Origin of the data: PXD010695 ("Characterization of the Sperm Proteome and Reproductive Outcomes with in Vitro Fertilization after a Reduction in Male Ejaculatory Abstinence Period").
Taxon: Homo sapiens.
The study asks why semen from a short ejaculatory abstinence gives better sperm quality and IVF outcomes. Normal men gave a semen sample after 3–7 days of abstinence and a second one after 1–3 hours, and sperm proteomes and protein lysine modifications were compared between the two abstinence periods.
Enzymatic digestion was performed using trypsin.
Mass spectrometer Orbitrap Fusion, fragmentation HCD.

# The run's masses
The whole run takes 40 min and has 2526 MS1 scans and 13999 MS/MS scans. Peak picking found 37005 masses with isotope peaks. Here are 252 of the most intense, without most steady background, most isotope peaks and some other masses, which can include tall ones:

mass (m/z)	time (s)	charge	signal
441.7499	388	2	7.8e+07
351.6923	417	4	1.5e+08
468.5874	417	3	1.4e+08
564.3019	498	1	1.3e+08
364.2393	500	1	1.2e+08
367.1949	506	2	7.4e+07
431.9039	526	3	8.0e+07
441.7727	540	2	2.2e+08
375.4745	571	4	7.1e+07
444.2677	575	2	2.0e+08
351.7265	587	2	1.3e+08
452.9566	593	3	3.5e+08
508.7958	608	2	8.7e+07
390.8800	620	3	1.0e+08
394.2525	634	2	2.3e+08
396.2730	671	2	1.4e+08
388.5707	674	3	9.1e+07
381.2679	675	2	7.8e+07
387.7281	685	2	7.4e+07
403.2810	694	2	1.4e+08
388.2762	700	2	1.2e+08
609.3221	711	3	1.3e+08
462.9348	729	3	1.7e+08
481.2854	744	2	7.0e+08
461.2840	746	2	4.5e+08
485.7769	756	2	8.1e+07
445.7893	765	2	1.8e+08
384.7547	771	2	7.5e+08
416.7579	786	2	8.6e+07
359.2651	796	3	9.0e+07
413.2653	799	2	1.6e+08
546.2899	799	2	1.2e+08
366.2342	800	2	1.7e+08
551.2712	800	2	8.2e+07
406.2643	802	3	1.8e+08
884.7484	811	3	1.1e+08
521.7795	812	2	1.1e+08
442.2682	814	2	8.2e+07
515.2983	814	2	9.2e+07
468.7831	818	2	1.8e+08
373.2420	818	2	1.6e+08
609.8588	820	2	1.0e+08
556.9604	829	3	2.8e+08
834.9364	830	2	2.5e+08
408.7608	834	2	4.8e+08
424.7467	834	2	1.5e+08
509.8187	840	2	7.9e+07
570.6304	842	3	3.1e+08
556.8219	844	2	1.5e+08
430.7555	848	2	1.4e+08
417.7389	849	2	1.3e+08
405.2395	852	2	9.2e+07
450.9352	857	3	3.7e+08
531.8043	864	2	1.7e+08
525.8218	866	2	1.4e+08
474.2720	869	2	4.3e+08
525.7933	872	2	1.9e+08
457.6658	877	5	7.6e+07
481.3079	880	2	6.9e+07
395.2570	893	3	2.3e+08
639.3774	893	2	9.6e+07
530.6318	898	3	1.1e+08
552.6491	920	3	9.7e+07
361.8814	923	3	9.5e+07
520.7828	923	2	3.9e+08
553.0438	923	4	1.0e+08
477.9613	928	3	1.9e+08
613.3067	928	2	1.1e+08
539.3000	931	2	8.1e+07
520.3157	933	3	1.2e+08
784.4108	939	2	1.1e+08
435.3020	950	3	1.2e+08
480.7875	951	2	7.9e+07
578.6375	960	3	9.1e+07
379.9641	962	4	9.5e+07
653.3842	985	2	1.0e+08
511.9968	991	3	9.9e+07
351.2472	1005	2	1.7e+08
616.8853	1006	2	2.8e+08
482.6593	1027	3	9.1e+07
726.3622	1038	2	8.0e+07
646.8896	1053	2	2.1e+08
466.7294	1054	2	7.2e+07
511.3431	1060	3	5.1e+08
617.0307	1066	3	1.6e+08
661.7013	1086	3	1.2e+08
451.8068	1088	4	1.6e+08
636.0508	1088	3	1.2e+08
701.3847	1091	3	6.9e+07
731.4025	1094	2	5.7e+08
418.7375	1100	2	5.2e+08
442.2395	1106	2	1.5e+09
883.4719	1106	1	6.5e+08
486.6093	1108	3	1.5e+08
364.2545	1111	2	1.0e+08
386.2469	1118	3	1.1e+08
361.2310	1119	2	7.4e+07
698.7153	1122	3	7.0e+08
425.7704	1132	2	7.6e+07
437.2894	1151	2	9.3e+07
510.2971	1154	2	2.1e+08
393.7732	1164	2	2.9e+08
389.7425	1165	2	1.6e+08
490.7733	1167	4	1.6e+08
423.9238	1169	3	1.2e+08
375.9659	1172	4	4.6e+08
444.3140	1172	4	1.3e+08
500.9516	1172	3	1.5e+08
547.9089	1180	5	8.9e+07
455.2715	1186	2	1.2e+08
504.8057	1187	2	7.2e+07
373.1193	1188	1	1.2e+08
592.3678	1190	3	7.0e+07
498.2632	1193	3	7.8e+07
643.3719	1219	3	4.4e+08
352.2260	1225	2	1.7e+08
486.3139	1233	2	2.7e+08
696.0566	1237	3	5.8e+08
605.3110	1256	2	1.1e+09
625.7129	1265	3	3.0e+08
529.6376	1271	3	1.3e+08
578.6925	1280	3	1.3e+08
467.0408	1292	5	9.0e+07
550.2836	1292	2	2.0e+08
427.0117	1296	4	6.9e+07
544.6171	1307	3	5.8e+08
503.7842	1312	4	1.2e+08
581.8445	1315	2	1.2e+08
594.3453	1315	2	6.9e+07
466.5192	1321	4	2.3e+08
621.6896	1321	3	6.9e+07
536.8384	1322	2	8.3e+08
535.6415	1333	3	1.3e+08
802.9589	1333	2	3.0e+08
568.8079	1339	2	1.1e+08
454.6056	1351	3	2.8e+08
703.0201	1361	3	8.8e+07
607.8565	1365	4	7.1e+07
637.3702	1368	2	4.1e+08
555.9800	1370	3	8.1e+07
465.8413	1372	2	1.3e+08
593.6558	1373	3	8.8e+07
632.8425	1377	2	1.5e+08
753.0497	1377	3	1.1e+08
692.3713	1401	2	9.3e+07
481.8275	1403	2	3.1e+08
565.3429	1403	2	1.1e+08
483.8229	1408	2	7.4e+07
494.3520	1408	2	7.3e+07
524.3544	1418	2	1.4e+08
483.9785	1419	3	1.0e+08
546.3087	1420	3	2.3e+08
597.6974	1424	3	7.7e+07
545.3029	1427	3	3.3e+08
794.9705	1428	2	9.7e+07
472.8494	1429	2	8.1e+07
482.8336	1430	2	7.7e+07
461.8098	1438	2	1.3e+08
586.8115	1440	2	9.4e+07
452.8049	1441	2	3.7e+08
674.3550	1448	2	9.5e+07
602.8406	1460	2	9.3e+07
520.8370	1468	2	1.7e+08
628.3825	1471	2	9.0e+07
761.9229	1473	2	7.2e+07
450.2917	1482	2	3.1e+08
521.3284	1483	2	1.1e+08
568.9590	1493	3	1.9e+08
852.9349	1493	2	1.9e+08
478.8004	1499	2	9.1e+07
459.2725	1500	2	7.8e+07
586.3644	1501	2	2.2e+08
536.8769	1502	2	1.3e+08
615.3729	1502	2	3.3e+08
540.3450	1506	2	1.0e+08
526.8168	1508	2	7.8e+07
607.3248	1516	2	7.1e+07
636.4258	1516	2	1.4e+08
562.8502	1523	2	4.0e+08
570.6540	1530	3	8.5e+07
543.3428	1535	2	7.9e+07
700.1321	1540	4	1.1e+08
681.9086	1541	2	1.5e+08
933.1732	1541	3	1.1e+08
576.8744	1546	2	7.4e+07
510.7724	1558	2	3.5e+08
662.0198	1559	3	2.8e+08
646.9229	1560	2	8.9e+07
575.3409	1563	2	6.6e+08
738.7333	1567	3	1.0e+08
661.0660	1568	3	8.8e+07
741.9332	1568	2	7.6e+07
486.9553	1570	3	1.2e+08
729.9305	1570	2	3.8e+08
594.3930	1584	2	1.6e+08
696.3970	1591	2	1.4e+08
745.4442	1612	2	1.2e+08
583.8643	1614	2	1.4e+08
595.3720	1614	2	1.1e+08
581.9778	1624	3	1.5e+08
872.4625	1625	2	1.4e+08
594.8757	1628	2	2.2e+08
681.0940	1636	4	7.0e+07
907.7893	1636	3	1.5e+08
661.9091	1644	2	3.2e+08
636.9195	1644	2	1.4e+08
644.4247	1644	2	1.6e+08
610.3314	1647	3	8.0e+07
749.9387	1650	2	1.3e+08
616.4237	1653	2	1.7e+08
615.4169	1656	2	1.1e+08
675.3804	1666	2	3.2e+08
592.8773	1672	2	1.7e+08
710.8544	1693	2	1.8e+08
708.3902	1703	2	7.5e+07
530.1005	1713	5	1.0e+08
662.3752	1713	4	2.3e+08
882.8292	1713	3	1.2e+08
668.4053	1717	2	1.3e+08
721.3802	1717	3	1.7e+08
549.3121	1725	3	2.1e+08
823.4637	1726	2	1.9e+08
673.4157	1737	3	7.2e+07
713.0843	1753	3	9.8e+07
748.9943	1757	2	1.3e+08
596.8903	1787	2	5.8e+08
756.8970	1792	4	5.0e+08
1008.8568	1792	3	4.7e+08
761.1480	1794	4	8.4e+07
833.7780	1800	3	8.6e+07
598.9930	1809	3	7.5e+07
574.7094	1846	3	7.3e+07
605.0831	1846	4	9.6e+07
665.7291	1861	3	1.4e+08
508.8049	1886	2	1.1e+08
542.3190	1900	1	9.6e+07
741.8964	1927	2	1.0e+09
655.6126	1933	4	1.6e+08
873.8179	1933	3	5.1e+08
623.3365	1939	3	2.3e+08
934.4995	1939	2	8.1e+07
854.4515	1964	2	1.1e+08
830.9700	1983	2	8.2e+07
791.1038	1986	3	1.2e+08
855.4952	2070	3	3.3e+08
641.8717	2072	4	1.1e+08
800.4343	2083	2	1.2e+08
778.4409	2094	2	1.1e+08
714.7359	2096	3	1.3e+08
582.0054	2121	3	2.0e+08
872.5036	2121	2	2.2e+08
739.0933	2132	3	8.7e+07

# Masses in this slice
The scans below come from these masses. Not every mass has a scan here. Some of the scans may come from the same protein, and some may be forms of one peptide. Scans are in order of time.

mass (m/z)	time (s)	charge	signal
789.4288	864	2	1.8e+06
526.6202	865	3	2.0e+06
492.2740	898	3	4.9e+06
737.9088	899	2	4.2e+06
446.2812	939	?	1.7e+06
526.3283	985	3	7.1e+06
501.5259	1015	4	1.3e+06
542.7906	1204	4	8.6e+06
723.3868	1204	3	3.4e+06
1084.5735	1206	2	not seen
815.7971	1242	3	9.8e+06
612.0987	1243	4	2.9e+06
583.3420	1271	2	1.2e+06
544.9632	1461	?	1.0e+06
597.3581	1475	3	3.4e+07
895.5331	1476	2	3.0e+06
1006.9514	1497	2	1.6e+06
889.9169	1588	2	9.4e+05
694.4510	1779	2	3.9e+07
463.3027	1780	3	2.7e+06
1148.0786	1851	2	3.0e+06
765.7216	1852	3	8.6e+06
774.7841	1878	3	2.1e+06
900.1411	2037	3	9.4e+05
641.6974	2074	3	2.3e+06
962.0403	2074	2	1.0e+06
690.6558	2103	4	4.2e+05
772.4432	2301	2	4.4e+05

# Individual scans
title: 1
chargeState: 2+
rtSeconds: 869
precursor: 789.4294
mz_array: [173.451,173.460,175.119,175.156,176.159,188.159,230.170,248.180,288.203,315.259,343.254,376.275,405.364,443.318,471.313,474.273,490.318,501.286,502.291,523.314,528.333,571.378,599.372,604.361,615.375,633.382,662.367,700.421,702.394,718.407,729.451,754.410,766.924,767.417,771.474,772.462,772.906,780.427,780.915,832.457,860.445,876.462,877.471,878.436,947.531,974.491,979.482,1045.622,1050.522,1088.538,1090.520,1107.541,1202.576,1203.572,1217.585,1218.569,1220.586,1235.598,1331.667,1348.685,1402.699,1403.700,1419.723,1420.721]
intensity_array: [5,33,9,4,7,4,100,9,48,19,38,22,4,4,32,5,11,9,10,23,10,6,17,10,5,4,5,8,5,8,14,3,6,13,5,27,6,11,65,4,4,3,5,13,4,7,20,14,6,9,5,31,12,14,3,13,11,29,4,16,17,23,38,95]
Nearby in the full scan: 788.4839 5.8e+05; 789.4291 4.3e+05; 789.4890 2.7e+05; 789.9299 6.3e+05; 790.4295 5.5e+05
Sequence: [TMT6plex]-LQGATC[Carbamidomethyl]NNNK[TMT6plex] (99%)
From: Cytoplasmic dynein 1 heavy chain 1 (DYNC1H1, Q14204)
Labelled peaks: 230.170 [cleaved tag]; 315.259 [a1]; 343.254 [b1]; 376.275 [y1]; 443.318 [a2]; 471.313 [b2]; 490.318 [y2]; 528.333 [b3]; 571.378 [a4]; 599.372 [b4]; 604.361 [y3]; 700.421 [b5]; 718.407 [y4]; 780.427 [precursor-18^2+]; 780.915 [precursor-17^2+]; 832.457 [a6]; 860.445 [b6]; 878.436 [y5]; 974.491 [b7]; 979.482 [y6]; 1050.522 [y7]; 1088.538 [b8]; 1090.520 [y8-17]; 1107.541 [y8]; 1202.576 [b9]; 1203.572 [b9 13C]; 1217.585 [y9-18]; 1218.569 [y9-17]; 1235.598 [y9]

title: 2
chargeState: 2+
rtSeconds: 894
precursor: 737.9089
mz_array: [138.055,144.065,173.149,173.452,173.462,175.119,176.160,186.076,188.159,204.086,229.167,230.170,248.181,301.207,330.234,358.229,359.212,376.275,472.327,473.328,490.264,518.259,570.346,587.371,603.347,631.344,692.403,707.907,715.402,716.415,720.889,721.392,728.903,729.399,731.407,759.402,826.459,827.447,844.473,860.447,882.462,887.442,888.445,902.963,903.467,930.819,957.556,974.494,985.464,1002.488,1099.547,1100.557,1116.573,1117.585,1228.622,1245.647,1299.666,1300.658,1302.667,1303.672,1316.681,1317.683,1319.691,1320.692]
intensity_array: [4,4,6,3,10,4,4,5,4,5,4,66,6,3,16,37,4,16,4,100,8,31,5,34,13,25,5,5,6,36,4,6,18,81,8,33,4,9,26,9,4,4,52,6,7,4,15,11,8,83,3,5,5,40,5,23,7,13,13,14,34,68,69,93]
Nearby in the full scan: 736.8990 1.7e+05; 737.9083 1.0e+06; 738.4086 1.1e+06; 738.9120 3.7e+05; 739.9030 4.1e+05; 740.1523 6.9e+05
Sequence: [TMT6plex]-QC[Carbamidomethyl]LQENPK[TMT6plex] (99%)
From: Presequence protease, mitochondrial (PITRM1, Q5JRX3)
Labelled peaks: 230.170 [cleaved tag]; 330.234 [a1]; 358.229 [b1]; 376.275 [y1]; 473.328 [y2]; 490.264 [a2]; 518.259 [b2]; 570.346 [y3-17]; 587.371 [y3]; 603.347 [a3]; 631.344 [b3]; 716.415 [y4]; 728.903 [precursor-18^2+]; 729.399 [precursor-17^2+]; 731.407 [a4]; 759.402 [b4]; 826.459 [y5-18]; 827.447 [y5-17]; 844.473 [y5]; 860.447 [a5]; 888.445 [b5]; 957.556 [y6]; 974.494 [a6]; 985.464 [b6-17]; 1002.488 [b6]; 1099.547 [b7]; 1100.557 [y7-17]; 1117.585 [y7]

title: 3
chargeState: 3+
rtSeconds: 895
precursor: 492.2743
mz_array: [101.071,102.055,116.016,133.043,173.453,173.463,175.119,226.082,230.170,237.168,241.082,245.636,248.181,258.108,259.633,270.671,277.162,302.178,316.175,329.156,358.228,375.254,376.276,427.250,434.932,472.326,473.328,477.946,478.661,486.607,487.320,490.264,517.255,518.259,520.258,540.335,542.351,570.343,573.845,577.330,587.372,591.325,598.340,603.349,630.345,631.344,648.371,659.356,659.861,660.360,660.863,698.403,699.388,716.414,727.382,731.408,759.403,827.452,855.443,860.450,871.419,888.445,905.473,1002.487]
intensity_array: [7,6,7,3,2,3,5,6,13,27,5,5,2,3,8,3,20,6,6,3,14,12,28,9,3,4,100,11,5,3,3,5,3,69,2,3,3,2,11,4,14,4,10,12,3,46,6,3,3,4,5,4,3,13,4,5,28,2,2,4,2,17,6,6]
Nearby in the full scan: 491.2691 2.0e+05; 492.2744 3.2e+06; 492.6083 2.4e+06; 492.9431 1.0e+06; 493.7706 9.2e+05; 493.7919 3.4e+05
The same neutral mass as scan 2, at another charge and at about the same time. The peaks in common include scan 2's b3, b4, b5, b6, y1, y2, y3 and y4.
Sequence: [TMT6plex]-QC[Carbamidomethyl]LQENPK[TMT6plex] (99%)
From: Presequence protease, mitochondrial (PITRM1, Q5JRX3)
Labelled peaks: 101.071 [imm(Q)]; 102.055 [imm(E)]; 133.043 [imm(C(cam))]; 230.170 [cleaved tag]; 237.168 [y2^2+]; 258.108 [int(QE)]; 358.228 [b1]; 376.276 [y1]; 473.328 [y2]; 490.264 [a2]; 518.259 [b2]; 570.343 [y3-17]; 587.372 [y3]; 603.349 [a3]; 631.344 [b3]; 698.403 [y4-18]; 699.388 [y4-17]; 716.414 [y4]; 731.408 [a4]; 759.403 [b4]; 827.452 [y5-17]; 860.450 [a5]; 871.419 [b5-17]; 888.445 [b5]; 1002.487 [b6]

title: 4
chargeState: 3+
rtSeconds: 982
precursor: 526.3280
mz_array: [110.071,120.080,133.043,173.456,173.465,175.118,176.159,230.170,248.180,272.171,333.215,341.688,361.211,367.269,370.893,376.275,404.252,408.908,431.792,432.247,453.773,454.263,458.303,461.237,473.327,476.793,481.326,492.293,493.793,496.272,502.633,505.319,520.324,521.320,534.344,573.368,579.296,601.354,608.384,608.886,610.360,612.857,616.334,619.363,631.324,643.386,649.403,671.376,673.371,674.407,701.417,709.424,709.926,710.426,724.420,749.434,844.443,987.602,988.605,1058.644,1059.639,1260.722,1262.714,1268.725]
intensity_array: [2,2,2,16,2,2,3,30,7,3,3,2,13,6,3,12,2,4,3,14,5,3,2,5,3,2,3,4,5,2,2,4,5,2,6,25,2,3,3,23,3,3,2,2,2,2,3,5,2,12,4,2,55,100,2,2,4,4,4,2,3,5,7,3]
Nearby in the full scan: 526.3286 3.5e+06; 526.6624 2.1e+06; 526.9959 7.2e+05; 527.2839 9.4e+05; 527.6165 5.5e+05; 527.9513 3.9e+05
Sequence: [TMT6plex]-MAPSVEK[TMT6plex]K[TMT6plex] (99%)
From: Cytoplasmic dynein 1 heavy chain 1 (DYNC1H1, Q14204)
Labelled peaks: 230.170 [cleaved tag]; 333.215 [a1]; 361.211 [b1]; 367.269 [y2^2+]; 376.275 [y1]; 404.252 [a2]; 431.792 [y3^2+]; 432.247 [b2]; 481.326 [y4^2+]; 520.324 [precursor-18^3+]; 573.368 [y6^2+]; 601.354 [b7^2+]; 608.886 [y7^2+]; 616.334 [b4]; 844.443 [b6]

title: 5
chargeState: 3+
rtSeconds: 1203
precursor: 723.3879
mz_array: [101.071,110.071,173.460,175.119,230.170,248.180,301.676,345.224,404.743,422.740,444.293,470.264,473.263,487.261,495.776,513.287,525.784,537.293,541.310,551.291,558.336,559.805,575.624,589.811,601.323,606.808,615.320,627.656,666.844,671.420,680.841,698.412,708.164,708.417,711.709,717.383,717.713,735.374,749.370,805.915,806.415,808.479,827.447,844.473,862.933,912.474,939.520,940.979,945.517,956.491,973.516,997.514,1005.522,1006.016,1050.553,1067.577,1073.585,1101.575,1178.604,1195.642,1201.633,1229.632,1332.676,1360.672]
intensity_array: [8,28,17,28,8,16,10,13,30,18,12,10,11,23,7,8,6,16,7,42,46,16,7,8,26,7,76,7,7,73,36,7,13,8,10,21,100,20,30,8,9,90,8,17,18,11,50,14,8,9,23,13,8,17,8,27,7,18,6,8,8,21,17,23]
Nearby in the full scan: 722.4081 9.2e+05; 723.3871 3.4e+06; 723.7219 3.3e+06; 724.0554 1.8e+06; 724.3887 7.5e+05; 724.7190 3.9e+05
Sequence: [TMT6plex]-RSELEEQQMHLNVGLR (99%)
From: Cytoplasmic dynein 1 heavy chain 1 (DYNC1H1, Q14204)
Labelled peaks: 101.071 [imm(Q)]; 110.071 [imm(H)]; 175.119 [y1]; 230.170 [cleaved tag]; 301.676 [b3^2+]; 345.224 [y3]; 404.743 [y7^2+]; 422.740 [b5^2+]; 444.293 [y4]; 470.264 [y8^2+]; 487.261 [b6^2+]; 525.784 [y9-17^2+]; 541.310 [y5-17]; 551.291 [b7^2+]; 558.336 [y5]; 589.811 [y10-17^2+]; 606.808 [b8-17^2+]; 615.320 [b8^2+]; 671.420 [y6]; 680.841 [b9^2+]; 717.383 [precursor-18^3+]; 717.713 [precursor-17^3+]; 749.370 [b10^2+]; 805.915 [b11^2+]; 806.415 [b11^2+ 13C]; 808.479 [y7]; 827.447 [b5-17]; 844.473 [b5]; 862.933 [b12^2+]; 912.474 [b13^2+]; 939.520 [y8]; 940.979 [b14^2+]; 945.517 [a6]; 956.491 [b6-17]; 973.516 [b6]; 997.514 [b15^2+]; 1050.553 [y9-17]; 1067.577 [y9]; 1073.585 [a7]; 1101.575 [b7]; 1178.604 [y10-17]; 1195.642 [y10]; 1201.633 [a8]; 1229.632 [b8]; 1332.676 [a9]; 1360.672 [b9]

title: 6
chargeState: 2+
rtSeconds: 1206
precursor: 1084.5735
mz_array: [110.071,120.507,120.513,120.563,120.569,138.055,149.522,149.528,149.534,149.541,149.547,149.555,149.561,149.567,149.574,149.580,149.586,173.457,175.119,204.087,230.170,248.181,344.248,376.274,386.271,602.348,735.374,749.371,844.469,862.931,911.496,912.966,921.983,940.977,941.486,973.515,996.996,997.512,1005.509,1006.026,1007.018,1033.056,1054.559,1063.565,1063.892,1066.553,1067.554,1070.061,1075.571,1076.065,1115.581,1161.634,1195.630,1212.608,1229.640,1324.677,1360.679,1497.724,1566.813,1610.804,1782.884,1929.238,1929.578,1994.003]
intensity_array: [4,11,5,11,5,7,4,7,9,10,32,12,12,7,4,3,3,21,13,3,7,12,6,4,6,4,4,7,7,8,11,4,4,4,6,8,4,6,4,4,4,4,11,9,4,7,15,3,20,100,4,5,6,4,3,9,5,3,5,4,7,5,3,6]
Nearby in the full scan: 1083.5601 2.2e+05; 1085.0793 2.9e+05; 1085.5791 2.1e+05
The same neutral mass as scan 5, in a different charge state and at about the same time. The peaks in common include scan 5's b8, b9, b10^2+, b12^2+, b14^2+, b15^2+, y1 and y10.
Sequence: [TMT6plex]-RSELEEQQMHLNVGLR (99%)
From: Cytoplasmic dynein 1 heavy chain 1 (DYNC1H1, Q14204)
Labelled peaks: 110.071 [imm(H)]; 175.119 [y1]; 230.170 [cleaved tag]; 386.271 [b1]; 602.348 [b3]; 749.371 [b10^2+]; 844.469 [b5]; 862.931 [b12^2+]; 940.977 [b14^2+]; 941.486 [b14^2+ 13C]; 973.515 [b6]; 997.512 [b15^2+]; 1075.571 [precursor-18^2+]; 1076.065 [precursor-17^2+]; 1195.630 [y10]; 1212.608 [b8-17]; 1229.640 [b8]; 1324.677 [y11]; 1360.679 [b9]; 1497.724 [b10]; 1566.813 [y13]; 1610.804 [b11]; 1782.884 [y15]; 1994.003 [b15]

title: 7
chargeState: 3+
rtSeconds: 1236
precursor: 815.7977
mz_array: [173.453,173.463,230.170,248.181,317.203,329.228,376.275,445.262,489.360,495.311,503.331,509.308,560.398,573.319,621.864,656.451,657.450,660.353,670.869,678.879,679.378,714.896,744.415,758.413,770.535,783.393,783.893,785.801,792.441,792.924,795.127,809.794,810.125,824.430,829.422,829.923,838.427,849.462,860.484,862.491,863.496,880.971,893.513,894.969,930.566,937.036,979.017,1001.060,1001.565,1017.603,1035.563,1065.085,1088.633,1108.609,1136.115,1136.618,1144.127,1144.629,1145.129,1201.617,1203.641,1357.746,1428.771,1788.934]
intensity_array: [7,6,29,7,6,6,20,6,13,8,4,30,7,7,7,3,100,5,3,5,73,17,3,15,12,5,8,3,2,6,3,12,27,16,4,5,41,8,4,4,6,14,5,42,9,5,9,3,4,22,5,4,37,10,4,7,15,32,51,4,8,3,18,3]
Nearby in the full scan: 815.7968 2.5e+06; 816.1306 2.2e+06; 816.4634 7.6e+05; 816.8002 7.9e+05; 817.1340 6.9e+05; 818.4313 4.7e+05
Sequence: [TMT6plex]-SQQSK[TMT6plex]PQDASC[Carbamidomethyl]LPALK[TMT6plex] (99%)
From: Presequence protease, mitochondrial (PITRM1, Q5JRX3)
Labelled peaks: 230.170 [cleaved tag]; 317.203 [b1]; 329.228 [y4^2+]; 376.275 [y1]; 445.262 [b2]; 489.360 [y2]; 509.308 [b5^2+]; 560.398 [y3]; 573.319 [b3]; 621.864 [b7^2+]; 657.450 [y4]; 660.353 [b4]; 670.869 [b8-17^2+]; 679.378 [b8^2+]; 714.896 [b9^2+]; 758.413 [b10^2+]; 770.535 [y5]; 809.794 [precursor-18^3+]; 810.125 [precursor-17^3+]; 829.422 [b11-18^2+]; 829.923 [b11-18^2+ 13C]; 838.427 [b11^2+]; 893.513 [y12^2+]; 894.969 [b12^2+]; 930.566 [y6]; 937.036 [y13^2+]; 979.017 [b14^2+]; 1001.060 [y14^2+]; 1001.565 [y14^2+ 13C]; 1017.603 [b5]; 1035.563 [b15^2+]; 1065.085 [y15^2+]; 1088.633 [y8]; 1357.746 [b8]; 1428.771 [b9]; 1788.934 [b12]

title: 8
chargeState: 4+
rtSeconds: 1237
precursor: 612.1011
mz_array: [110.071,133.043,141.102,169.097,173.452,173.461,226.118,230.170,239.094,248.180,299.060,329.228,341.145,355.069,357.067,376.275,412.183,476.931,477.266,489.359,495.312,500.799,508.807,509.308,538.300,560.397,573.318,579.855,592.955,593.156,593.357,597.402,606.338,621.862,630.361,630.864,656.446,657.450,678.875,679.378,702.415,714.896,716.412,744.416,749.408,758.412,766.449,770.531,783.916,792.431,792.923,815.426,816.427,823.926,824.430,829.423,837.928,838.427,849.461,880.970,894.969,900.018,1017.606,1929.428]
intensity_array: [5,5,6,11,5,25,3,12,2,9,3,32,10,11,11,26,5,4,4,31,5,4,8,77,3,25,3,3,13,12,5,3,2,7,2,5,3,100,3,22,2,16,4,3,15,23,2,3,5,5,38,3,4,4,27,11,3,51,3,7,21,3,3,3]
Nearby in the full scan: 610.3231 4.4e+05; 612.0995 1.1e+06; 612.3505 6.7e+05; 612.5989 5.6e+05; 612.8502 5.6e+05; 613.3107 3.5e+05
Same neutral mass as scan 7, in a different charge state and at about the same time. Shared peaks include that scan's b11^2+, b12^2+, y1, y2, y3, y4, y4^2+ and y5.
Sequence: [TMT6plex]-SQQSK[TMT6plex]PQDASC[Carbamidomethyl]LPALK[TMT6plex] (99%)
From: Presequence protease, mitochondrial (PITRM1, Q5JRX3)
Labelled peaks: 133.043 [imm(C(cam))]; 141.102 [int(PA-28)]; 169.097 [int(PA)]; 226.118 [int(PQ)]; 230.170 [cleaved tag]; 329.228 [y4^2+]; 341.145 [int(PQD)]; 376.275 [y1]; 412.183 [int(PQDA)]; 489.359 [y2]; 500.799 [b5-17^2+]; 509.308 [b5^2+]; 560.397 [y3]; 573.318 [b3]; 621.862 [b7^2+]; 657.450 [y4]; 679.378 [b8^2+]; 714.896 [b9^2+]; 749.408 [b10-18^2+]; 758.412 [b10^2+]; 770.531 [y5]; 829.423 [b11-18^2+]; 838.427 [b11^2+]; 894.969 [b12^2+]; 1017.606 [b5]

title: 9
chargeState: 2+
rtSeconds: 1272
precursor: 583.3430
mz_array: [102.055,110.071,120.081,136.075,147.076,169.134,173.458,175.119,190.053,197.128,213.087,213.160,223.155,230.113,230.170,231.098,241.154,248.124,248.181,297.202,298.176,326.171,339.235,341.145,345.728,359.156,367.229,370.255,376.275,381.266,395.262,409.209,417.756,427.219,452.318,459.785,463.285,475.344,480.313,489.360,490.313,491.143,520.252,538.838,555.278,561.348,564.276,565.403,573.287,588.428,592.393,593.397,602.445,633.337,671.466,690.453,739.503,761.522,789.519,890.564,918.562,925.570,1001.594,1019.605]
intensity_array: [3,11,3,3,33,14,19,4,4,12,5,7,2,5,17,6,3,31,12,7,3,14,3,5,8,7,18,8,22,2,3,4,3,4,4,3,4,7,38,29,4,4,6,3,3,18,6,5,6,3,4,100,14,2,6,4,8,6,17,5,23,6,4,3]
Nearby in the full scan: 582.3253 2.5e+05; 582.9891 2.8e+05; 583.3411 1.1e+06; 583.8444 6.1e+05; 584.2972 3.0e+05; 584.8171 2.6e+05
Sequence: [TMT6plex]-HLLPVETQ (99%)
From: Cytoplasmic dynein 1 heavy chain 1 (DYNC1H1, Q14204)
Labelled peaks: 102.055 [imm(E)]; 110.071 [imm(H)]; 147.076 [y1]; 169.134 [int(PV-28)]; 197.128 [int(PV)]; 230.113 [y2-18]; 230.170 [cleaved tag]; 231.098 [y2-17]; 248.124 [y2]; 326.171 [int(PVE)]; 339.235 [a1]; 345.728 [b4^2+]; 359.156 [y3-18]; 367.229 [b1]; 395.262 [b5^2+]; 427.219 [int(PVET)]; 452.318 [a2]; 459.785 [b6^2+]; 480.313 [b2]; 555.278 [y5-18]; 565.403 [a3]; 573.287 [y5]; 593.397 [b3]; 690.453 [b4]; 761.522 [a5]; 789.519 [b5]; 890.564 [a6]; 918.562 [b6]; 1001.594 [b7-18]; 1019.605 [b7]

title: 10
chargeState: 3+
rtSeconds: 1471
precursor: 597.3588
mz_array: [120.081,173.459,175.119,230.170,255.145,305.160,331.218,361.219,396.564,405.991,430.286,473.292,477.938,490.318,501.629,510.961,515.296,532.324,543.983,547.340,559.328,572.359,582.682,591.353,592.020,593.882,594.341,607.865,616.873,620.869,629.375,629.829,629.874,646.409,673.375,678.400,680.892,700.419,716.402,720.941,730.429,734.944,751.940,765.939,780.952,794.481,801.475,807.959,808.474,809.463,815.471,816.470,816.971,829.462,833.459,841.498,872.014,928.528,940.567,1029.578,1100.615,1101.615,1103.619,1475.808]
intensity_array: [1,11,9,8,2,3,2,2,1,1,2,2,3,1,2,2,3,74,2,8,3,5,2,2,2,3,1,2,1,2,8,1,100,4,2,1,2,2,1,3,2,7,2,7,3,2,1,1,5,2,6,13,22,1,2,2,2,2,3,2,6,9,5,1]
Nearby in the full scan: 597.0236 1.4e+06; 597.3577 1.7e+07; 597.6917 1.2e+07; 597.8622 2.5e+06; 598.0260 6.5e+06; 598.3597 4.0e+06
Sequence: [TMT6plex]-TVENIK[TMT6plex]DPLFR (99%)
From: Cytoplasmic dynein 1 heavy chain 1 (DYNC1H1, Q14204)
Labelled peaks: 120.081 [imm(F)]; 175.119 [y1]; 230.170 [cleaved tag]; 305.160 [y2-17]; 331.218 [b1]; 430.286 [b2]; 473.292 [int(K[TMT6plex]D)]; 515.296 [y4-17]; 532.324 [y4]; 559.328 [b3]; 572.359 [b6^2+]; 591.353 [precursor-18^3+]; 620.869 [b7-18^2+]; 629.874 [b7^2+]; 673.375 [b4]; 678.400 [b8^2+]; 680.892 [y9^2+]; 700.419 [int(NIK[TMT6plex]D)]; 730.429 [y10^2+]; 734.944 [b9^2+]; 808.474 [b10^2+]

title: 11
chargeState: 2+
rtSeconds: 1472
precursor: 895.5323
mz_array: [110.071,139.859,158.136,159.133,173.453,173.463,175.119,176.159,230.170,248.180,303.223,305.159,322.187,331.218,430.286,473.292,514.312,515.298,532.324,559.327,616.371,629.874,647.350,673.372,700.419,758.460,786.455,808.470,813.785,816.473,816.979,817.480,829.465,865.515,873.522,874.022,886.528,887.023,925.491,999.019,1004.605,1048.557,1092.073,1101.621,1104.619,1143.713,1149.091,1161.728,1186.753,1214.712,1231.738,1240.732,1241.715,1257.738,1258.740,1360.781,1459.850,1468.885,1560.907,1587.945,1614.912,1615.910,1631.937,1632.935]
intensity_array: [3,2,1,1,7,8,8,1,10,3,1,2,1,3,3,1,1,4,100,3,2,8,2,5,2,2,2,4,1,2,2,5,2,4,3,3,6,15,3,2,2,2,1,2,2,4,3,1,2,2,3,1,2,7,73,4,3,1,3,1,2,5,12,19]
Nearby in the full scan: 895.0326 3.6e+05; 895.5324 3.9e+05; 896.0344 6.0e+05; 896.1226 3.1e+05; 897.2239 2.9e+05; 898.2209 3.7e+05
Same neutral mass as scan 10, at another charge and at about the same time. Recurring here: that scan's b1, b2, b3, b4, b7^2+, b10^2+, y1 and y4.
Sequence: [TMT6plex]-TVENIK[TMT6plex]DPLFR (99%)
From: Cytoplasmic dynein 1 heavy chain 1 (DYNC1H1, Q14204)
Labelled peaks: 175.119 [y1]; 230.170 [cleaved tag]; 303.223 [a1]; 305.159 [y2-17]; 322.187 [y2]; 331.218 [b1]; 430.286 [b2]; 473.292 [int(K[TMT6plex]D)]; 514.312 [y4-18]; 515.298 [y4-17]; 532.324 [y4]; 559.327 [b3]; 616.371 [y8^2+]; 629.874 [b7^2+]; 647.350 [y5]; 673.372 [b4]; 700.419 [int(NIK[TMT6plex]D)]; 758.460 [a5]; 786.455 [b5]; 808.470 [b10^2+]; 886.528 [precursor-18^2+]; 887.023 [precursor-17^2+]; 1004.605 [y6]; 1143.713 [b6]; 1214.712 [y8-17]; 1231.738 [y8]; 1240.732 [b7-18]; 1241.715 [b7-17]; 1258.740 [b7]; 1360.781 [y9]; 1459.850 [y10]; 1468.885 [b9]

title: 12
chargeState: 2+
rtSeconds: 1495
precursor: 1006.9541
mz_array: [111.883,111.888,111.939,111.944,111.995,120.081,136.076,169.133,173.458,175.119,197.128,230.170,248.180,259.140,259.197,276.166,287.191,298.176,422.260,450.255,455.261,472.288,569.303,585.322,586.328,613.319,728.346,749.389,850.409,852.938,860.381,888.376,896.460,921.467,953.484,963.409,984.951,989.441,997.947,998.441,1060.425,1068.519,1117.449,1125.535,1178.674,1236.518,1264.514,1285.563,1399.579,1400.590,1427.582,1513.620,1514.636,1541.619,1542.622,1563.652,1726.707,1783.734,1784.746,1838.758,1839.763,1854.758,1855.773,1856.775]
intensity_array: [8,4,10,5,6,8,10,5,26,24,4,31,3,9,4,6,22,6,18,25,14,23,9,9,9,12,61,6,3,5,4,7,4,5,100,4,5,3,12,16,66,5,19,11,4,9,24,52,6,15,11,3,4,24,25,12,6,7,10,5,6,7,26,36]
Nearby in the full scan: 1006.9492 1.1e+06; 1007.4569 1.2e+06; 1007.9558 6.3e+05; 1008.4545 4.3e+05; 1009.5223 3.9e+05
Sequence: [TMT6plex]-GYYDC[Carbamidomethyl]GDGFYNPVTR (99%)
From: MORN repeat-containing protein 5 (MORN5, Q5VZ52)
Labelled peaks: 120.081 [imm(F)]; 136.076 [imm(Y)]; 169.133 [int(PV-28)]; 175.119 [y1]; 197.128 [int(PV)]; 230.170 [cleaved tag]; 259.140 [y2-17]; 259.197 [a1]; 276.166 [y2]; 287.191 [b1]; 298.176 [int(PVT)]; 422.260 [a2]; 450.255 [b2]; 455.261 [y4-17]; 472.288 [y4]; 569.303 [y5-17]; 585.322 [a3]; 586.328 [y5]; 613.319 [b3]; 728.346 [b4]; 749.389 [y6]; 860.381 [a5]; 888.376 [b5]; 896.460 [y7]; 953.484 [y8]; 997.947 [precursor-18^2+]; 998.441 [precursor-17^2+]; 1060.425 [b7]; 1068.519 [y9]; 1117.449 [b8]; 1125.535 [y10]; 1236.518 [a9]; 1264.514 [b9]; 1285.563 [y11]; 1399.579 [a10]; 1400.590 [y12]; 1427.582 [b10]; 1513.620 [a11]; 1514.636 [a11 13C]; 1541.619 [b11]; 1542.622 [b11 13C]; 1563.652 [y13]; 1726.707 [y14]

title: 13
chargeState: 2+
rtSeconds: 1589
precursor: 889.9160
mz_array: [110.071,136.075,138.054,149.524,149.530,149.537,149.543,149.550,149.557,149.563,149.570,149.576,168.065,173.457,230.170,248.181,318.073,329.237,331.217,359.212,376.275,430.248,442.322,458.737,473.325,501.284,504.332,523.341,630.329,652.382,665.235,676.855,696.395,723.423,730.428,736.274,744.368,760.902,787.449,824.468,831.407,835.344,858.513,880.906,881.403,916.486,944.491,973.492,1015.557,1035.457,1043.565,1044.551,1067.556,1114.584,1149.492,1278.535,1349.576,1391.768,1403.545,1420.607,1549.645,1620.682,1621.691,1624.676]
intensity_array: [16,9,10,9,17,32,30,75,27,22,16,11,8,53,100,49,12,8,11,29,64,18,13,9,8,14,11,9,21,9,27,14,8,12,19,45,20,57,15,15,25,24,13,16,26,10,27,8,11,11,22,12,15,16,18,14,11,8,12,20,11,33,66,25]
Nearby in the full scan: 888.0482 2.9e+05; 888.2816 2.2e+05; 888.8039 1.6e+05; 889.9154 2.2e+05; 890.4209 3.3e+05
Sequence: no confident match

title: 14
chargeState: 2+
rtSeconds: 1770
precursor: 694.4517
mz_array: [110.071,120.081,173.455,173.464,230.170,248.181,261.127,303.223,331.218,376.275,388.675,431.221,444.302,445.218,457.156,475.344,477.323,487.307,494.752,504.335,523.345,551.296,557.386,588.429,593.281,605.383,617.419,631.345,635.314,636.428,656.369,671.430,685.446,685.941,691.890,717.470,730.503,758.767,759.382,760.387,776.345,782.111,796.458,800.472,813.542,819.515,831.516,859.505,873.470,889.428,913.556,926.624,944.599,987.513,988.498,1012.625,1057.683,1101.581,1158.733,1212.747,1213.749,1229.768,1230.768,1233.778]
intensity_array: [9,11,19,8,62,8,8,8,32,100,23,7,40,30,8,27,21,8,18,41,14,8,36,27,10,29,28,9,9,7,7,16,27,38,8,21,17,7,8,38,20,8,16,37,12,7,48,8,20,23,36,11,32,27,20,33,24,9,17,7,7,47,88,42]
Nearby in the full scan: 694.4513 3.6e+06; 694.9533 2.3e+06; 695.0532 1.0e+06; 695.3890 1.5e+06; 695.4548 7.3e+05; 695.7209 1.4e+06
Sequence: [TMT6plex]-TLINELVK[TMT6plex] (99%)
From: Cytoplasmic dynein 1 heavy chain 1 (DYNC1H1, Q14204)
Labelled peaks: 230.170 [cleaved tag]; 303.223 [a1]; 331.218 [b1]; 376.275 [y1]; 444.302 [b2]; 475.344 [y2]; 557.386 [b3]; 588.429 [y3]; 671.430 [b4]; 685.446 [precursor-18^2+]; 685.941 [precursor-17^2+]; 717.470 [y4]; 800.472 [b5]; 831.516 [y5]; 913.556 [b6]; 944.599 [y6]; 1012.625 [b7]; 1057.683 [y7]

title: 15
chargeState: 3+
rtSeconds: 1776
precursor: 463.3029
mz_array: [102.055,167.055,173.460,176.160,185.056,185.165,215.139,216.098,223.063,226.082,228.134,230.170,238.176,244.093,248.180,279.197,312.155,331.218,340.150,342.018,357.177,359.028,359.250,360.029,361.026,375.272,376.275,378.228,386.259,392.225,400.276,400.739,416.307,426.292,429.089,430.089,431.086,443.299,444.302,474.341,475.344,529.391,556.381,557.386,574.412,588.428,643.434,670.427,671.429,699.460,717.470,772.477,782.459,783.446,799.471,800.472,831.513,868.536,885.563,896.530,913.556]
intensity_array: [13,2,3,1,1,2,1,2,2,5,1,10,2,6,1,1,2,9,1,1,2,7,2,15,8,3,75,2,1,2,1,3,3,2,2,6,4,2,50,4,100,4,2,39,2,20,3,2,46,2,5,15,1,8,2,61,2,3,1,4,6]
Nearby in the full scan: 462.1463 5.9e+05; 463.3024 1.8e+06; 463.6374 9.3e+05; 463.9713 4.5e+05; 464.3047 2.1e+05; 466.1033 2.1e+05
Same neutral mass as scan 14, at another charge and at about the same time. Shared peaks include scan 14's b4, b5, b6, y1, y2, y3, y4 and y5.
Sequence: [TMT6plex]-TLINELVK[TMT6plex] (99%)
From: Cytoplasmic dynein 1 heavy chain 1 (DYNC1H1, Q14204)
Labelled peaks: 102.055 [imm(E)]; 216.098 [int(NE-28)]; 226.082 [int(NE-18)]; 228.134 [int(IN)]; 230.170 [cleaved tag]; 238.176 [y2^2+]; 244.093 [int(NE)]; 331.218 [b1]; 357.177 [int(INE)]; 359.250 [y1-17]; 376.275 [y1]; 416.307 [a2]; 426.292 [b2-18]; 444.302 [b2]; 475.344 [y2]; 529.391 [a3]; 557.386 [b3]; 588.428 [y3]; 643.434 [a4]; 671.429 [b4]; 699.460 [y4-18]; 717.470 [y4]; 772.477 [a5]; 782.459 [b5-18]; 783.446 [b5-17]; 800.472 [b5]; 831.513 [y5]; 885.563 [a6]; 896.530 [b6-17]; 913.556 [b6]

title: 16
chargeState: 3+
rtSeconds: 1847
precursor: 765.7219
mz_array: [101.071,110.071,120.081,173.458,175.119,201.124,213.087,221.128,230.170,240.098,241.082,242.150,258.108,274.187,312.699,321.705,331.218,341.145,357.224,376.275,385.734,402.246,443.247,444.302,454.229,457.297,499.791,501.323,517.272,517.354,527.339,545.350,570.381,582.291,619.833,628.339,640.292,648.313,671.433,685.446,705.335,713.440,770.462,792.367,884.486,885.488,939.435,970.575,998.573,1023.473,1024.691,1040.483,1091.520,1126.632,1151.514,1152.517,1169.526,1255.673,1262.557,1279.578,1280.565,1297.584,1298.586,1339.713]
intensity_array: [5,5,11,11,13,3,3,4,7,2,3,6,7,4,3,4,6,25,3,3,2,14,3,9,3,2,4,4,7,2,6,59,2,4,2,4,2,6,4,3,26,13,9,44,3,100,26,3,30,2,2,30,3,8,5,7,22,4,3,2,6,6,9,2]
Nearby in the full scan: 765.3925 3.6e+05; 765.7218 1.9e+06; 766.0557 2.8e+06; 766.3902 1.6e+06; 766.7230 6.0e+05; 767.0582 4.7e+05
Sequence: [TMT6plex]-TLTPAGDLQETFSGMDQVR (99%)
From: Presequence protease, mitochondrial (PITRM1, Q5JRX3)
Labelled peaks: 101.071 [imm(Q)]; 120.081 [imm(F)]; 175.119 [y1]; 230.170 [cleaved tag]; 240.098 [int(QE-18)]; 242.150 [int(LQ)]; 258.108 [int(QE)]; 274.187 [y2]; 331.218 [b1]; 341.145 [int(PAGD)]; 402.246 [y3]; 444.302 [b2]; 454.229 [int(PAGDL)]; 517.272 [y4]; 517.354 [a3]; 527.339 [b3-18]; 545.350 [b3]; 582.291 [int(PAGDLQ)]; 640.292 [y11-18^2+]; 648.313 [y5]; 685.446 [a5]; 705.335 [y6]; 713.440 [b5]; 770.462 [b6]; 792.367 [y7]; 885.488 [b7]; 939.435 [y8]; 970.575 [a8]; 998.573 [b8]; 1040.483 [y9]; 1126.632 [b9]; 1151.514 [y10-18]; 1152.517 [y10-18 13C]; 1169.526 [y10]; 1255.673 [b10]; 1279.578 [y11-18]; 1280.565 [y11-17]; 1297.584 [y11]; 1298.586 [y11 13C]

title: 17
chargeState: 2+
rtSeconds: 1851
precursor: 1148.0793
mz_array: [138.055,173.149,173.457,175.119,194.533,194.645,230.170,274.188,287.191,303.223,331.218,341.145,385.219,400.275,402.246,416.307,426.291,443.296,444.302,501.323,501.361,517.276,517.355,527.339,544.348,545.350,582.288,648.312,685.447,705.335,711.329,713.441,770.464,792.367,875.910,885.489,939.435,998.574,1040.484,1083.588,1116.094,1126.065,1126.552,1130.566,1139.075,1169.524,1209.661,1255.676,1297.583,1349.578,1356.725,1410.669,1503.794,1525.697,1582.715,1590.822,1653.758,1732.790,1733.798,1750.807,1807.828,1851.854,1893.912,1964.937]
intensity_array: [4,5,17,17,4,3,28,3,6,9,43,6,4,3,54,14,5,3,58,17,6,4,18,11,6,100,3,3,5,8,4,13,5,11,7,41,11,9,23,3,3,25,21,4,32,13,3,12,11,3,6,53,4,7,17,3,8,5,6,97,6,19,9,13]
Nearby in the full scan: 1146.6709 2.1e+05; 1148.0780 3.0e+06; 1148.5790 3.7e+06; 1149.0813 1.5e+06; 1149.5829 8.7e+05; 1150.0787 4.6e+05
Same neutral mass as scan 16, in a different charge state and at about the same time. Shared peaks include that scan's y4, y5, y6, y7, y8, y9, y10 and y11.
Sequence: [TMT6plex]-TLTPAGDLQETFSGMDQVR (99%)
From: Presequence protease, mitochondrial (PITRM1, Q5JRX3)
Labelled peaks: 175.119 [y1]; 230.170 [cleaved tag]; 274.188 [y2]; 303.223 [a1]; 331.218 [b1]; 341.145 [int(PAGD)]; 385.219 [y3-17]; 402.246 [y3]; 416.307 [a2]; 426.291 [b2-18]; 444.302 [b2]; 517.276 [y4]; 517.355 [a3]; 527.339 [b3-18]; 545.350 [b3]; 582.288 [int(PAGDLQ)]; 648.312 [y5]; 685.447 [a5]; 705.335 [y6]; 713.441 [b5]; 770.464 [b6]; 792.367 [y7]; 875.910 [y16^2+]; 885.489 [b7]; 939.435 [y8]; 998.574 [b8]; 1040.484 [y9]; 1139.075 [precursor-18^2+]; 1169.524 [y10]; 1255.676 [b10]; 1297.583 [y11]; 1356.725 [b11]; 1410.669 [y12]; 1503.794 [b12]; 1525.697 [y13]; 1582.715 [y14]; 1590.822 [b13]; 1653.758 [y15]; 1732.790 [y16-18]; 1733.798 [y16-18 13C]; 1750.807 [y16]; 1851.854 [y17]; 1893.912 [b16]; 1964.937 [y18]

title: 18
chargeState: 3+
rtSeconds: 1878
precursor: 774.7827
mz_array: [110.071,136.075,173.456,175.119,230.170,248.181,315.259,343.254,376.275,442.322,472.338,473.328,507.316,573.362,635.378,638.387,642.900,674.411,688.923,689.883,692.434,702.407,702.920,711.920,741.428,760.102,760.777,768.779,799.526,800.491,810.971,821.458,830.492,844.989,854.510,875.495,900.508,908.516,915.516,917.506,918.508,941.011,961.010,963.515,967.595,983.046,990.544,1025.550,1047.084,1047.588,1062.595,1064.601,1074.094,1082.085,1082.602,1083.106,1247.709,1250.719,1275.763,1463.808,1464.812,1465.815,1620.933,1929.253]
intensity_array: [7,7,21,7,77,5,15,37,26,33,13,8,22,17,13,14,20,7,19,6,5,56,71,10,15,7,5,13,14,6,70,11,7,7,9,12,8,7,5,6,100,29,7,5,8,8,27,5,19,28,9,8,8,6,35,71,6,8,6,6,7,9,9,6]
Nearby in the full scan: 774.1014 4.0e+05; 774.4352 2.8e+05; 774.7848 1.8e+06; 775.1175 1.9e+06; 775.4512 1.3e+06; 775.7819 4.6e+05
Sequence: [TMT6plex]-LVMEPTFK[TMT6plex]PWQMK[TMT6plex] (99%)
From: Presequence protease, mitochondrial (PITRM1, Q5JRX3)
Labelled peaks: 230.170 [cleaved tag]; 315.259 [a1]; 343.254 [b1]; 376.275 [y1]; 442.322 [b2]; 507.316 [y2]; 573.362 [b3]; 635.378 [y3]; 638.387 [y6^2+]; 674.411 [a4]; 702.407 [b4]; 702.920 [b8^2+]; 711.920 [y7^2+]; 768.779 [precursor-18^3+]; 800.491 [int(PTFK[TMT6plex]P)]; 810.971 [y9^2+]; 821.458 [y4]; 875.495 [y10^2+]; 900.508 [b6]; 908.516 [b11^2+]; 918.508 [y5]; 941.011 [y11^2+]; 990.544 [y12^2+]; 1275.763 [y6]; 1620.933 [y9]

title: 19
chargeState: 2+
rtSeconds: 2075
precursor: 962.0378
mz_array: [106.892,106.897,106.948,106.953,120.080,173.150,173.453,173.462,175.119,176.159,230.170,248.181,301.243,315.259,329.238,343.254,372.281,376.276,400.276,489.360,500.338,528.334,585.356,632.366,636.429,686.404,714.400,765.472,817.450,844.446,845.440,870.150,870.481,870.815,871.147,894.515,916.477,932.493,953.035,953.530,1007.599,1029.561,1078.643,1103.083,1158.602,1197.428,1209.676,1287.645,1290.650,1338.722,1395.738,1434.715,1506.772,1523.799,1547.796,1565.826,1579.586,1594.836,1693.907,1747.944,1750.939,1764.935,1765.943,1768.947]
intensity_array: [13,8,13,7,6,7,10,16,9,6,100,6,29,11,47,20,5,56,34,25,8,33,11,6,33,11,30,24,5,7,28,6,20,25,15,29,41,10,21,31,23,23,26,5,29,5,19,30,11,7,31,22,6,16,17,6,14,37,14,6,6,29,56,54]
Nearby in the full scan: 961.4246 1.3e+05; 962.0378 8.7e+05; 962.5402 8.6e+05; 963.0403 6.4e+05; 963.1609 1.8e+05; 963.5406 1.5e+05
Sequence: [TMT6plex]-VAQGEMALEEFLK[TMT6plex] (99%)
From: Cytoplasmic dynein 1 heavy chain 1 (DYNC1H1, Q14204)
Labelled peaks: 120.080 [imm(F)]; 230.170 [cleaved tag]; 301.243 [a1]; 329.238 [b1]; 372.281 [a2]; 376.276 [y1]; 400.276 [b2]; 489.360 [y2]; 500.338 [a3]; 528.334 [b3]; 585.356 [b4]; 636.429 [y3]; 686.404 [a5]; 714.400 [b5]; 765.472 [y4]; 817.450 [a6]; 845.440 [b6]; 894.515 [y5]; 916.477 [b7]; 953.035 [precursor-18^2+]; 953.530 [precursor-17^2+]; 1007.599 [y6]; 1029.561 [b8]; 1078.643 [y7]; 1158.602 [b9]; 1209.676 [y8]; 1287.645 [b10]; 1338.722 [y9]; 1395.738 [y10]; 1434.715 [b11]; 1506.772 [y11-17]; 1523.799 [y11]; 1547.796 [b12]; 1594.836 [y12]

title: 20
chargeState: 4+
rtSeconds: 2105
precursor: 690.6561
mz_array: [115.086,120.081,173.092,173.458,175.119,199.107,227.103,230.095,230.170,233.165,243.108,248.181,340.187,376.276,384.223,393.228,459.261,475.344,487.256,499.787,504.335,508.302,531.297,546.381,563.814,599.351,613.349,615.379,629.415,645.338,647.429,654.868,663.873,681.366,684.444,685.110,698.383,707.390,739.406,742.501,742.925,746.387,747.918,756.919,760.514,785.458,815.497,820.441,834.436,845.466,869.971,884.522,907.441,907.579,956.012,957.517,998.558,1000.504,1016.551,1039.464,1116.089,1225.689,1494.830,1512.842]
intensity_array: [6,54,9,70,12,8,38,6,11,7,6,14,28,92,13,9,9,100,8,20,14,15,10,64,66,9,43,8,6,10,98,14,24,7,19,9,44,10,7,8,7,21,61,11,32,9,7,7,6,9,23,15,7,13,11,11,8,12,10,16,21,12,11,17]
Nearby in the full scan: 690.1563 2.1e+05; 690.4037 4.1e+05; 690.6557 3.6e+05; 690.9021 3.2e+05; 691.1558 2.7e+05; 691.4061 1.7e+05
Sequence: [TMT6plex]-IHGFTVNQVTSVPELFLTAVK[TMT6plex] isolated at M+1 (99%)
From: Presequence protease, mitochondrial (PITRM1, Q5JRX3)
Labelled peaks: 120.081 [imm(F)]; 173.092 [int(TA)]; 199.107 [int(PE-28)]; 227.103 [int(PE)]; 230.170 [cleaved tag]; 243.108 [int(NQ)]; 340.187 [int(PEL)]; 376.276 [y1]; 384.223 [b5-18^2+]; 393.228 [b5^2+]; 475.344 [y2]; 487.256 [int(PELF)]; 499.787 [b7^2+]; 546.381 [y3]; 563.814 [b8^2+]; 613.349 [b9^2+]; 629.415 [y4-18]; 647.429 [y4]; 654.868 [b10-18^2+]; 663.873 [b10^2+]; 698.383 [b11-18^2+]; 707.390 [b11^2+]; 742.501 [y5-18]; 747.918 [b12-18^2+]; 756.919 [b12^2+]; 760.514 [y5]; 785.458 [b5]; 869.971 [b14^2+]; 884.522 [b6]; 907.579 [y6]; 998.558 [b7]; 1225.689 [b9]; 1494.830 [b12-18]; 1512.842 [b12]

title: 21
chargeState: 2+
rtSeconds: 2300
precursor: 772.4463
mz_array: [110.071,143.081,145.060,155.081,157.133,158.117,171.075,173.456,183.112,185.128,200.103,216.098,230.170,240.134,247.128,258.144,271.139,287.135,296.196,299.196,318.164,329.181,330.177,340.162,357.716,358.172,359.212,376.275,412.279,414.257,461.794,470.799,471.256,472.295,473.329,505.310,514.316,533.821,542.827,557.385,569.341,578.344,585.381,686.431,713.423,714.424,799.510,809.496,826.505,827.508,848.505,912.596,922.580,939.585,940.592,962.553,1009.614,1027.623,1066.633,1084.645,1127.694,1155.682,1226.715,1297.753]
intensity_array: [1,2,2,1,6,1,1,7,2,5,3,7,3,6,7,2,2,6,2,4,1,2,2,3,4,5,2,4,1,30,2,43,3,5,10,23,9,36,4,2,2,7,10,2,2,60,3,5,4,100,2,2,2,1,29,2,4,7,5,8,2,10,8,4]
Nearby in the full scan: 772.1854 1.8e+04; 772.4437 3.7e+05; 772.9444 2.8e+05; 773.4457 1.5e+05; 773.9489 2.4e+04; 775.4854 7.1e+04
Sequence: [TMT6plex]-ELIEIISGAAALD (99%)
From: ATP synthase F(1) complex subunit gamma, mitochondrial (ATP5F1C, P36542)
Labelled peaks: 143.081 [int(AA)]; 145.060 [int(SG)]; 157.133 [int(AL-28)]; 185.128 [int(AL)]; 200.103 [int(GAA)]; 216.098 [int(SGA)]; 230.170 [cleaved tag]; 240.134 [int(ISG-18)]; 247.128 [y2]; 258.144 [int(ISG)]; 271.139 [int(GAAA)]; 287.135 [int(SGAA)]; 318.164 [y3]; 329.181 [int(ISGA)]; 359.212 [b1]; 472.295 [b2]; 557.385 [a3]; 585.381 [b3]; 686.431 [a4]; 714.424 [b4]; 799.510 [a5]; 809.496 [b5-18]; 827.508 [b5]; 912.596 [a6]; 922.580 [b6-18]; 940.592 [b6]; 1009.614 [b7-18]; 1027.623 [b7]; 1066.633 [b8-18]; 1084.645 [b8]; 1155.682 [b9]; 1226.715 [b10]; 1297.753 [b11]

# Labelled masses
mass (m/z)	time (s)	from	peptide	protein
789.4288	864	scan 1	[TMT6plex]-LQGATC[Carbamidomethyl]NNNK[TMT6plex]	DYNC1H1
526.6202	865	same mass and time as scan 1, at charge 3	[TMT6plex]-LQGATC[Carbamidomethyl]NNNK[TMT6plex]	DYNC1H1
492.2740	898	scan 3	[TMT6plex]-QC[Carbamidomethyl]LQENPK[TMT6plex]	PITRM1
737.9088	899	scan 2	[TMT6plex]-QC[Carbamidomethyl]LQENPK[TMT6plex]	PITRM1
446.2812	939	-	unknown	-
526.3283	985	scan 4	[TMT6plex]-MAPSVEK[TMT6plex]K[TMT6plex]	DYNC1H1
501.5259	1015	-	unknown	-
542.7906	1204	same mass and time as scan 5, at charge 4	[TMT6plex]-RSELEEQQMHLNVGLR	DYNC1H1
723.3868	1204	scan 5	[TMT6plex]-RSELEEQQMHLNVGLR	DYNC1H1
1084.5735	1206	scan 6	[TMT6plex]-RSELEEQQMHLNVGLR	DYNC1H1
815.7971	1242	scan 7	[TMT6plex]-SQQSK[TMT6plex]PQDASC[Carbamidomethyl]LPALK[TMT6plex]	PITRM1
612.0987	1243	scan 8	[TMT6plex]-SQQSK[TMT6plex]PQDASC[Carbamidomethyl]LPALK[TMT6plex]	PITRM1
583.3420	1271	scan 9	[TMT6plex]-HLLPVETQ	DYNC1H1
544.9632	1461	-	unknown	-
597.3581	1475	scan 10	[TMT6plex]-TVENIK[TMT6plex]DPLFR	DYNC1H1
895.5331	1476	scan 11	[TMT6plex]-TVENIK[TMT6plex]DPLFR	DYNC1H1
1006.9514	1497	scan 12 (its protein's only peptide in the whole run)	[TMT6plex]-GYYDC[Carbamidomethyl]GDGFYNPVTR	MORN5 (rests on one peptide)
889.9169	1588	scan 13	unknown	-
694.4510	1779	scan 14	[TMT6plex]-TLINELVK[TMT6plex]	DYNC1H1
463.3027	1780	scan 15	[TMT6plex]-TLINELVK[TMT6plex]	DYNC1H1
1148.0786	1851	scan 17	[TMT6plex]-TLTPAGDLQETFSGMDQVR	PITRM1
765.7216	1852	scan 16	[TMT6plex]-TLTPAGDLQETFSGMDQVR	PITRM1
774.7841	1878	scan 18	[TMT6plex]-LVMEPTFK[TMT6plex]PWQMK[TMT6plex]	PITRM1
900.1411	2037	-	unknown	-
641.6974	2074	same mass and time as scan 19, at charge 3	[TMT6plex]-VAQGEMALEEFLK[TMT6plex]	DYNC1H1
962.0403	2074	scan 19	[TMT6plex]-VAQGEMALEEFLK[TMT6plex]	DYNC1H1
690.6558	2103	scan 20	[TMT6plex]-IHGFTVNQVTSVPELFLTAVK[TMT6plex] isolated at M+1	PITRM1
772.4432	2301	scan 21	[TMT6plex]-ELIEIISGAAALD	ATP5F1C

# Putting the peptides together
- Scans 1, 4, 5, 6, 9, 10, 11, 14, 15 and 19: 7 peptides of Cytoplasmic dynein 1 heavy chain 1 (DYNC1H1, Q14204). These scans cover residues 178-185, 1452-1464, 1559-1566, 3191-3206, 4401-4411, 4450-4457 and 4565-4574 of its 4646 residues.
- Scans 2, 3, 7, 8, 16, 17, 18 and 20: 5 peptides of Presequence protease, mitochondrial (PITRM1, Q5JRX3). These scans cover residues 46-66, 476-483, 546-561, 729-747 and 842-854 of its 1037 residues.